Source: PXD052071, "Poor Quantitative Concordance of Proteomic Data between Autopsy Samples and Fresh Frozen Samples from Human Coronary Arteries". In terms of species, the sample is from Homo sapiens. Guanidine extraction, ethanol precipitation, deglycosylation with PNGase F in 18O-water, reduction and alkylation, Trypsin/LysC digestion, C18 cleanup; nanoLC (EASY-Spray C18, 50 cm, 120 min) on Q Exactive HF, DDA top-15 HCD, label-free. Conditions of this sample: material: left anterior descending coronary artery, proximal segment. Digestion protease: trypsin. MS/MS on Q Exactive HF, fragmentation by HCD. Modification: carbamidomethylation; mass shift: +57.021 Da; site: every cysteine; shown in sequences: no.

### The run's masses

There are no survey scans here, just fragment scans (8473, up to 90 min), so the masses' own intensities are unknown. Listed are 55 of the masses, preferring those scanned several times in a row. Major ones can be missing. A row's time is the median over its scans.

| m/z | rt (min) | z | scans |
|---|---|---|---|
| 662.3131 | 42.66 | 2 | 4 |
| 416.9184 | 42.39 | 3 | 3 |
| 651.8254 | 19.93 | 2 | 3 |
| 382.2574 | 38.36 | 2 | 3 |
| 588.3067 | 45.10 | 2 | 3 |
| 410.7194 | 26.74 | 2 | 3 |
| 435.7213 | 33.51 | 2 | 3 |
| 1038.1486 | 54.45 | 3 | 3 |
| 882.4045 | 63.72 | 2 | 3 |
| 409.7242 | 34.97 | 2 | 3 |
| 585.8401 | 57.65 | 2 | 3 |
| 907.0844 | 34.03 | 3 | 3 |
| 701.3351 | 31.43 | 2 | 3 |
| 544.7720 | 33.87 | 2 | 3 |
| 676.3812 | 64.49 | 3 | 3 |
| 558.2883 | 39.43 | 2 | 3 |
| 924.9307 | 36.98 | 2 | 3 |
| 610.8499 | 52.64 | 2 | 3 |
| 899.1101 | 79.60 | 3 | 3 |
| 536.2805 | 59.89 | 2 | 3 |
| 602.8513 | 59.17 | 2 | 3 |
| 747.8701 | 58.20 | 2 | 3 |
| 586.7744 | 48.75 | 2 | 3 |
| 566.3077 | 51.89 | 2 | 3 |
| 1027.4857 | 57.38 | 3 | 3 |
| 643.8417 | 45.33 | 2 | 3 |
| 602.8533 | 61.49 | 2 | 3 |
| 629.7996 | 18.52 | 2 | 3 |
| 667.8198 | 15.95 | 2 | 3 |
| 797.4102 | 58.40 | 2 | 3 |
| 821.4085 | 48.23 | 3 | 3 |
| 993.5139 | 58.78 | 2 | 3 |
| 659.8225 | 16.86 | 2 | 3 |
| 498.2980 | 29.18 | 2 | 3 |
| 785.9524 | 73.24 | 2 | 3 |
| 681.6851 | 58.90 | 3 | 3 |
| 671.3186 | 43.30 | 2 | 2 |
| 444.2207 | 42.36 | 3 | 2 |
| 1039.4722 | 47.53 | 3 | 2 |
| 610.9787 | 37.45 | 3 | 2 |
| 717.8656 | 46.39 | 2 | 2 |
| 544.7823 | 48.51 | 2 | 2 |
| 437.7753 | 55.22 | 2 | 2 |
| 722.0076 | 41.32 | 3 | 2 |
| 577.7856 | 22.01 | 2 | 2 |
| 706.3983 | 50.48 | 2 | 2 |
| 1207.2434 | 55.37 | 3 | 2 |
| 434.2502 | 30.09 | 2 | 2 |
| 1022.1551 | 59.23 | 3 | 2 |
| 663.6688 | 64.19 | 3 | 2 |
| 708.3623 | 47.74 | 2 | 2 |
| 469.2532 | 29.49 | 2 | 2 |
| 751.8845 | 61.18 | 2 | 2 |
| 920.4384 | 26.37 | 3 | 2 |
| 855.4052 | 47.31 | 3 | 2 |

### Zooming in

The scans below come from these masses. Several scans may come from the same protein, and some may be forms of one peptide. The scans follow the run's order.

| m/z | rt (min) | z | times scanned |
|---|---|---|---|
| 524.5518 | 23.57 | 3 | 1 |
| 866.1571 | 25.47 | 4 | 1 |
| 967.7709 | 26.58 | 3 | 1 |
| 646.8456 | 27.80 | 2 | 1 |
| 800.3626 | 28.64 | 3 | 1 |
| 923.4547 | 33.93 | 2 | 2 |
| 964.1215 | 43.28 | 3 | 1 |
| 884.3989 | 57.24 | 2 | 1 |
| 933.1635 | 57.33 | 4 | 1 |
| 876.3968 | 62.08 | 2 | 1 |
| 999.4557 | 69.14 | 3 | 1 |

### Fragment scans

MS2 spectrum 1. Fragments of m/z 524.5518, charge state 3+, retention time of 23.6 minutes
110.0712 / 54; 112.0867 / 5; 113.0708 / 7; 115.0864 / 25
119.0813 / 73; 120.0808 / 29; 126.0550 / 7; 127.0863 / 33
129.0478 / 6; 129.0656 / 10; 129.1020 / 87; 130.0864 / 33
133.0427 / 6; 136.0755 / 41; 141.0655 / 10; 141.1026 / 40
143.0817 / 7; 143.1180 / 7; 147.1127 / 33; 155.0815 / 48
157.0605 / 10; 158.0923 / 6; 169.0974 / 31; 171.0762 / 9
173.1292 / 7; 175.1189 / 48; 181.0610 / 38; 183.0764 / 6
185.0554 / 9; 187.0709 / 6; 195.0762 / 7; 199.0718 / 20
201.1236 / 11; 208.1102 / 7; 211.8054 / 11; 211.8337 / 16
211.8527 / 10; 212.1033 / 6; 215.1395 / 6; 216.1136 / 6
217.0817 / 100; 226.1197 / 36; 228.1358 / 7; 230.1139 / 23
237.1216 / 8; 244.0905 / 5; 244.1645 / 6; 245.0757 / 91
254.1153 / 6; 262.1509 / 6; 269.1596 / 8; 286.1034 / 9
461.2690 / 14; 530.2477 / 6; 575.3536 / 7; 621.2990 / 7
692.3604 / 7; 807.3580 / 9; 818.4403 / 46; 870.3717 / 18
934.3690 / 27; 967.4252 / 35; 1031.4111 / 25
Matched peaks: H immonium at 110.0712, R-NH3 immonium at 112.0867, C(cam) immonium at 133.0427, y(1)-NH3 at 158.0923, y(1) at 175.1189, a(2) at 217.0817, int. AGP at 226.1197, b(2) at 245.0757, y(2) at 262.1509, y(4) at 530.2477, y(7)-CH4SO at 870.3717, y(7) at 934.3690, y(8)-CH4SO at 967.4252, y(8) at 1031.4111
Assignment: DEAGPAPPCM[Oxidation]MHSR [leaning]; DEAGPAPPCMM[Oxidation]HSR [doubtful]
The site of the modification is ambiguous.

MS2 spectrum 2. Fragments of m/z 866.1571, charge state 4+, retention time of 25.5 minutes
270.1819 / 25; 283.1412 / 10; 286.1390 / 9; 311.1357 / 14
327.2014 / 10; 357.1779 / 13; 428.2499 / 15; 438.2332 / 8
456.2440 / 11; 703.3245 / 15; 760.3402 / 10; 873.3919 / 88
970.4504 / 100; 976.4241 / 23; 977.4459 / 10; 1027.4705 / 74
Matched peaks: b(3) at 270.1819, int. GPQ at 283.1412, int. VGE at 286.1390, b(4) at 327.2014, a(5) at 428.2499, b(5)-H2O at 438.2332, b(5) at 456.2440, y(7) at 703.3245, y(8) at 760.3402, y(9) at 873.3919, y(10) at 970.4504, y(11) at 1027.4705
Assignment: GLVGEP[Oxidation]GPAGSKGESGNKGEP[Oxidation]GSAGPQGPP[Oxidation]GPSGEEGK [doubtful]

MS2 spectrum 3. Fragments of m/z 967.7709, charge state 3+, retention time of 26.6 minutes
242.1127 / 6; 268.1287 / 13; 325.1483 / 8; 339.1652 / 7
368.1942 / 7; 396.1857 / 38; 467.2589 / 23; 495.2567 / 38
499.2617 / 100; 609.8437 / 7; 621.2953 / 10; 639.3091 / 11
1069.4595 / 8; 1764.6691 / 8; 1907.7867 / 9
Matched peaks: int. P[Oxidation]GA at 242.1127, b(3) at 268.1287, b(4) at 325.1483, int. PP[Oxidation]GA at 339.1652, a(5) at 368.1942, b(5) at 396.1857, a(6) at 467.2589, b(6) at 495.2567, y(5) at 499.2617, b(8)-H2O at 621.2953, b(8) at 639.3091, y(11) at 1069.4595
Assignment: GPP[Oxidation]GAVGSP[Oxidation]GVNGAPGEAGRDGNP[Oxidation]GNDGPP[Oxidation]GR [doubtful]; GPP[Oxidation]GAVGSPGVNGAP[Oxidation]GEAGRDGNP[Oxidation]GNDGPP[Oxidation]GR [doubtful]
The site of the modification is ambiguous.

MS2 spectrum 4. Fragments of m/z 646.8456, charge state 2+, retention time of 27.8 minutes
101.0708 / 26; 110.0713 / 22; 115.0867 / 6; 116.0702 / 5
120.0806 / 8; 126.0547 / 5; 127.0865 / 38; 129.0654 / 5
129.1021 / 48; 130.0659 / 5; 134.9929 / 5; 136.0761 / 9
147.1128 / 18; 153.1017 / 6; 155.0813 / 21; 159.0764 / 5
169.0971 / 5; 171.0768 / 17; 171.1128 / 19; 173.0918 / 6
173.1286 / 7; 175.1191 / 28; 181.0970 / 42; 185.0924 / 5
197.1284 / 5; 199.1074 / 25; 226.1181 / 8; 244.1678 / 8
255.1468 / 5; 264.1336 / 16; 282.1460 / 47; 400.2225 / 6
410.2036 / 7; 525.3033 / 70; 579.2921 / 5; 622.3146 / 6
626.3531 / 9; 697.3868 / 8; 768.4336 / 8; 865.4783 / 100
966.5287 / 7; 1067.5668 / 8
Matched peaks: a(2) at 101.0708, b(2) at 129.0654, y(1)-H2O at 129.1021, y(1) at 147.1128, b(3) at 226.1181, y(2) at 244.1678, int. PPS-H2O at 264.1336, int. PPS at 282.1460, b(5)-H2O at 410.2036, y(5) at 525.3033, y(6) at 626.3531, y(7) at 697.3868, y(8) at 768.4336, y(9) at 865.4783, y(10) at 966.5287, y(11) at 1067.5668
Assignment: GAPTTPAATPPSPK [confident]

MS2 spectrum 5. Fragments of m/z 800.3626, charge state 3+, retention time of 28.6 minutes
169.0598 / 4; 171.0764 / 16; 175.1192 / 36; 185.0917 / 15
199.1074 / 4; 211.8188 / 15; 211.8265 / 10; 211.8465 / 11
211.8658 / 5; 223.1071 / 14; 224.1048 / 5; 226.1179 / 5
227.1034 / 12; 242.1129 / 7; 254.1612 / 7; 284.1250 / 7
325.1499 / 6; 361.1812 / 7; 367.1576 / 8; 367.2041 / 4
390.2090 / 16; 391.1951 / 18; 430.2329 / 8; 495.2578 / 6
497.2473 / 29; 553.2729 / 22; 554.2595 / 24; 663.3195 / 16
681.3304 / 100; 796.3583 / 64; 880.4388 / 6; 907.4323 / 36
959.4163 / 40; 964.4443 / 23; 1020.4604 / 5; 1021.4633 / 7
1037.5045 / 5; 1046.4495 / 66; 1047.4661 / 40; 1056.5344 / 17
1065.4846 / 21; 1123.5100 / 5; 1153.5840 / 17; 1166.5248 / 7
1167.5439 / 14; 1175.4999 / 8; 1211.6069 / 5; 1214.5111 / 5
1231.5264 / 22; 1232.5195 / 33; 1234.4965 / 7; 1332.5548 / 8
Matched peaks: nothing assigned
Assignment: no confident match

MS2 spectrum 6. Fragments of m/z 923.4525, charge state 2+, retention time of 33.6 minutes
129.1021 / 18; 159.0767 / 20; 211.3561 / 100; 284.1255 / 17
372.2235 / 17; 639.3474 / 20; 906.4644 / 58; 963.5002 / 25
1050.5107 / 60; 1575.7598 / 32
Matched peaks: y(1)-H2O at 129.1021, b(2) at 159.0767, int. GP[Oxidation]P[Oxidation] at 284.1255, y(4) at 372.2235, y(7) at 639.3474, y(10) at 906.4644, y(11) at 963.5002, y(12) at 1050.5107
Assignment: TGP[Oxidation]P[Oxidation]GPSGISGPP[Oxidation]GPP[Oxidation]GPAGK [doubtful]; TGPP[Oxidation]GP[Oxidation]SGISGPP[Oxidation]GPP[Oxidation]GPAGK [doubtful]
The site of the modification is ambiguous.

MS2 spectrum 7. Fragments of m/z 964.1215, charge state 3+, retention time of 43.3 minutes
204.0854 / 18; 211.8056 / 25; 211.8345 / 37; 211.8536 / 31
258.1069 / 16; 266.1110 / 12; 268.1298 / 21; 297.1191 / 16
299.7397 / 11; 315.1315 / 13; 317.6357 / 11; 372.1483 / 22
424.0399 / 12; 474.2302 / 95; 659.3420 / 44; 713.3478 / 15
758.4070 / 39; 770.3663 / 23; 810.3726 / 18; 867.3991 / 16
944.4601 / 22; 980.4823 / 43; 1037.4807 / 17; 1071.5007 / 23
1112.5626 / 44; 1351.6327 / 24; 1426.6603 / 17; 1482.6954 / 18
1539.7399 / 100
Matched peaks: int. EQ at 258.1069, int. GPP[Oxidation] at 268.1298, b(3)-H2O at 297.1191, b(3) at 315.1315, b(4) at 372.1483, y(4) at 474.2302, y(6) at 659.3420, y(7) at 758.4070, y(16)²⁺ at 770.3663, y(9) at 944.4601, y(11) at 1112.5626, b(14) at 1351.6327, y(15) at 1426.6603, y(16) at 1539.7399
Assignment: GEQGPP[Oxidation]GPP[Oxidation]GFQGLP[Oxidation]GP[Oxidation]SGPAGEVGKP[Oxidation]GER [doubtful]

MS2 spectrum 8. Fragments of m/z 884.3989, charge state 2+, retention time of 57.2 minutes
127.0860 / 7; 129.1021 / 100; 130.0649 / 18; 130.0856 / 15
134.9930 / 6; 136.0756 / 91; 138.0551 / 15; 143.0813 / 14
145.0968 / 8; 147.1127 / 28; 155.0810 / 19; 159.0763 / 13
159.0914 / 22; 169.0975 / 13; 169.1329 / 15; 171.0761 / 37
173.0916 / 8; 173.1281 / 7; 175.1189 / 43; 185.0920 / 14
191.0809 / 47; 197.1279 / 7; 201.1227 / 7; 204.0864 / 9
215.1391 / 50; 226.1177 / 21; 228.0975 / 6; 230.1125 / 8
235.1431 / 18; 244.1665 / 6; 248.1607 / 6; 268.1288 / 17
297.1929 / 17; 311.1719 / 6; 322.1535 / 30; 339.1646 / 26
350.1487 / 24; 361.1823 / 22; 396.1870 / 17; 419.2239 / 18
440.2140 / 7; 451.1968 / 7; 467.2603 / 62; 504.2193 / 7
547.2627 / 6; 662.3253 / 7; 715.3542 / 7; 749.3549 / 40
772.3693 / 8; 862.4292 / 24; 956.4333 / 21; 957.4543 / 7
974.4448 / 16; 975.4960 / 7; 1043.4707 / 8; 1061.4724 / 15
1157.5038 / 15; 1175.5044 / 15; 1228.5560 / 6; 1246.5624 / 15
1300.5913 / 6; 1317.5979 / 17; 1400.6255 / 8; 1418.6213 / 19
Matched peaks: Y immonium at 136.0756, W immonium at 159.0914, y(1) at 175.1189, int. GPA at 226.1177, a(2) at 322.1535, b(2) at 350.1487, y(3) at 361.1823, b(3) at 451.1968, b(4)-H2O at 504.2193, y(4) at 547.2627, y(6) at 715.3542, y(7) at 772.3693, y(8)-H2O at 956.4333, y(8) at 974.4448, y(9)-H2O at 1043.4707, y(9) at 1061.4724, y(10)-H2O at 1157.5038, y(10) at 1175.5044, y(11)-H2O at 1228.5560, y(11) at 1246.5624, y(12) at 1317.5979, y(13)-H2O at 1400.6255, y(13) at 1418.6213
Assignment: YWTAANSW[Oxidation]GPAWGER [fairly confident]

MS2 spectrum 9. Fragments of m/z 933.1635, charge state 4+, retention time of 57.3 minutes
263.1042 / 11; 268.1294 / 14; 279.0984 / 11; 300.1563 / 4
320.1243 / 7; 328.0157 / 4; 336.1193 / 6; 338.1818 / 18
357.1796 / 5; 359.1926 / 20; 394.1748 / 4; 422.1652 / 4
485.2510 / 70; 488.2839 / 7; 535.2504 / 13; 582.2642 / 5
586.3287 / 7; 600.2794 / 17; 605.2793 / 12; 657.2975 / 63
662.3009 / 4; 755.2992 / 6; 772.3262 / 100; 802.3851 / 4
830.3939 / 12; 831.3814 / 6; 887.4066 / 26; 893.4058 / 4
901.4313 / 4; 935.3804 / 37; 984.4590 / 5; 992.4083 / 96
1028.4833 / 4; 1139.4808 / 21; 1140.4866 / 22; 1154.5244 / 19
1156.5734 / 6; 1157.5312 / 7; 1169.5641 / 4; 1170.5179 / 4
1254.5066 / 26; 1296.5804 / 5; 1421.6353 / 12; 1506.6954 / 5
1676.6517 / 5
Matched peaks: int. DF at 263.1042, int. GPP[Oxidation] at 268.1294, int. YD at 279.0984, int. DFG at 320.1243, int. GYD at 336.1193, y(2) at 338.1818, y(3) at 485.2510, int. PP[Oxidation]GPP[Oxidation]G at 535.2504, y(4)-H2O at 582.2642, y(4) at 600.2794, b(6) at 605.2793, y(5) at 657.2975, b(7) at 662.3009, y(6)-NH3 at 755.2992, y(6) at 772.3262, b(9) at 830.3939, b(10) at 887.4066, b(20)²⁺ at 893.4058, y(7) at 935.3804, b(11) at 984.4590, y(8) at 992.4083, y(9) at 1139.4808, y(9) 13C at 1140.4866, b(13) at 1154.5244, y(10) at 1254.5066, b(16) at 1421.6353
Assignment: GPQGHQGPAGPP[Oxidation]GPP[Oxidation]GP[Oxidation]PGPP[Oxidation]GVSGGGYDFGYDGDFYR [doubtful]; GPQGHQGPAGPP[Oxidation]GP[Oxidation]PGPP[Oxidation]GPP[Oxidation]GVSGGGYDFGYDGDFYR [doubtful]
The site of the modification is ambiguous.

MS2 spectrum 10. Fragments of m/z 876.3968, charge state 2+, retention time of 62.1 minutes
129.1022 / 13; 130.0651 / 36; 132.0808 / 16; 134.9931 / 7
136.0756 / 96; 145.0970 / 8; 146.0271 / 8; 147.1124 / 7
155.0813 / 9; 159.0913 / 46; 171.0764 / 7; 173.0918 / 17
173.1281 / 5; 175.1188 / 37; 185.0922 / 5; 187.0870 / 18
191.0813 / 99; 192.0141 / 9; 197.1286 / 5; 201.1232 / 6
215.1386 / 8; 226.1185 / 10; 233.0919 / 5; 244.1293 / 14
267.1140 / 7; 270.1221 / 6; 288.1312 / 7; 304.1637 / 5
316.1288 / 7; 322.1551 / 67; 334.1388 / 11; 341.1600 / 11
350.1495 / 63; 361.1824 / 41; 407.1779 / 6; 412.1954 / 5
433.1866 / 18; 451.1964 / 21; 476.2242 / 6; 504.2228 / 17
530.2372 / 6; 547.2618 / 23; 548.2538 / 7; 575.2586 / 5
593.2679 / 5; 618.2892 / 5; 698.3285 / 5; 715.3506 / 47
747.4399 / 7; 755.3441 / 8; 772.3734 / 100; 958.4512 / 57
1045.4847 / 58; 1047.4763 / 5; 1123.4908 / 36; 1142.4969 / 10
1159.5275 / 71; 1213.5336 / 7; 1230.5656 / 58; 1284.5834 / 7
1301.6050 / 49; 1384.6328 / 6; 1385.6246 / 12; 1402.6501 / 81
Relative to scan 8, the neutral mass is about 16.00 Da lighter. Recurring here: that scan's b(2), b(3), y(1), y(3), y(4), y(6) and y(7). Shifted by that mass: scan 8's y(8) to 958.4512, y(9) to 1045.4847, y(11) to 1230.5656, y(12) to 1301.6050.
Matched peaks: Y immonium at 136.0756, int. TA-CO at 145.0970, int. GP at 155.0813, W immonium at 159.0913, int. TA at 173.0918, y(1) at 175.1188, int. GPA at 226.1185, int. TAA at 244.1293, y(2) at 304.1637, a(2) at 322.1551, int. WGP at 341.1600, b(2) at 350.1495, y(3) at 361.1824, int. WGPA at 412.1954, b(3)-H2O at 433.1866, b(3) at 451.1964, b(4)-H2O at 504.2228, y(4)-NH3 at 530.2372, y(4) at 547.2618, b(5)-H2O at 575.2586, b(5) at 593.2679, y(6)-NH3 at 698.3285, y(6) at 715.3506, y(7)-NH3 at 755.3441, y(7) at 772.3734, y(8) at 958.4512, y(9) at 1045.4847, y(10)-NH3 at 1142.4969, y(10) at 1159.5275, y(11)-NH3 at 1213.5336, y(11) at 1230.5656, y(12)-NH3 at 1284.5834, y(12) at 1301.6050, y(13)-H2O at 1384.6328, y(13)-NH3 at 1385.6246, y(13) at 1402.6501
Assignment: YWTAANSWGPAWGER [confident]

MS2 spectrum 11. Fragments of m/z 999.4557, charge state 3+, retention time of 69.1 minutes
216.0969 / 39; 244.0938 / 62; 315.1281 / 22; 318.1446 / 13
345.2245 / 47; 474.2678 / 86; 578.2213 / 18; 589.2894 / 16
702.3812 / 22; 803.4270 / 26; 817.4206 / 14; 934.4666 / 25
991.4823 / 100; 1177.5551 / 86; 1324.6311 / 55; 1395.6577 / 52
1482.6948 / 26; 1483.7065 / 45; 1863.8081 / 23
Matched peaks: int. N[Deamidated]Q-CO at 216.0969, int. N[Deamidated]Q at 244.0938, y(3) at 345.2245, y(4) at 474.2678, y(5) at 589.2894, y(6) at 702.3812, y(7) at 803.4270, y(8) at 934.4666, y(9) at 991.4823, y(10) at 1177.5551, y(11) at 1324.6311, y(12) at 1395.6577, y(13) at 1482.6948, y(13) 13C at 1483.7065
Assignment: AIN[Deamidated]QGNYGWQAGNHSAFWGMTLDEGIR picked at isotope +2 [doubtful]; AINQGN[Deamidated]YGWQAGNHSAFWGMTLDEGIR picked at isotope +2 [doubtful]; AINQGNYGWQAGN[Deamidated]HSAFWGMTLDEGIR picked at isotope +2 [doubtful]; AINQGNYGWQ[Deamidated]AGNHSAFWGMTLDEGIR picked at isotope +2 [doubtful]

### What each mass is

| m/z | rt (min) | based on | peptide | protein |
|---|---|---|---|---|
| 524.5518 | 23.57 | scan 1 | DEAGPAPPCM[Oxidation]MHSR (site uncertain) | TINAGL1 |
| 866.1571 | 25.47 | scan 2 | GLVGEP[Oxidation]GPAGSKGESGNKGEP[Oxidation]GSAGPQGPP[Oxidation]GPSGEEGK (only a guess) | COL1A2, if the peptide is right |
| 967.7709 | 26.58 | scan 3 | GPP[Oxidation]GAVGSP[Oxidation]GVNGAPGEAGRDGNP[Oxidation]GNDGPP[Oxidation]GR (only a guess) | COL1A2, if the peptide is right |
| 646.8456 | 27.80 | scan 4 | GAPTTPAATPPSPK | NACA |
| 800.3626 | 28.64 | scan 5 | no label | - |
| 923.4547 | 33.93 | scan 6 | TGP[Oxidation]P[Oxidation]GPSGISGPP[Oxidation]GPP[Oxidation]GPAGK (only a guess) | COL1A2, if the peptide is right |
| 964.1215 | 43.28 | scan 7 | GEQGPP[Oxidation]GPP[Oxidation]GFQGLP[Oxidation]GP[Oxidation]SGPAGEVGKP[Oxidation]GER (only a guess) | COL1A2, if the peptide is right |
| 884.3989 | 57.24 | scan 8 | YWTAANSW[Oxidation]GPAWGER | TINAGL1 |
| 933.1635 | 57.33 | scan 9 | GPQGHQGPAGPP[Oxidation]GPP[Oxidation]GP[Oxidation]PGPP[Oxidation]GVSGGGYDFGYDGDFYR (only a guess) | COL1A2, if the peptide is right |
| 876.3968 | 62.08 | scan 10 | YWTAANSWGPAWGER | TINAGL1 |
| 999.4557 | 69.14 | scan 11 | AIN[Deamidated]QGNYGWQAGNHSAFWGMTLDEGIR picked at isotope +2 (only a guess) | TINAGL1, if the peptide is right |

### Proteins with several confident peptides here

- Scans 1, 8 and 10: 2 peptides of Tubulointerstitial nephritis antigen-like (TINAGL1, Q9GZM7). These scans cover residues 301-314 and 420-434 of its 467 residues. Scan 11 may belong here too.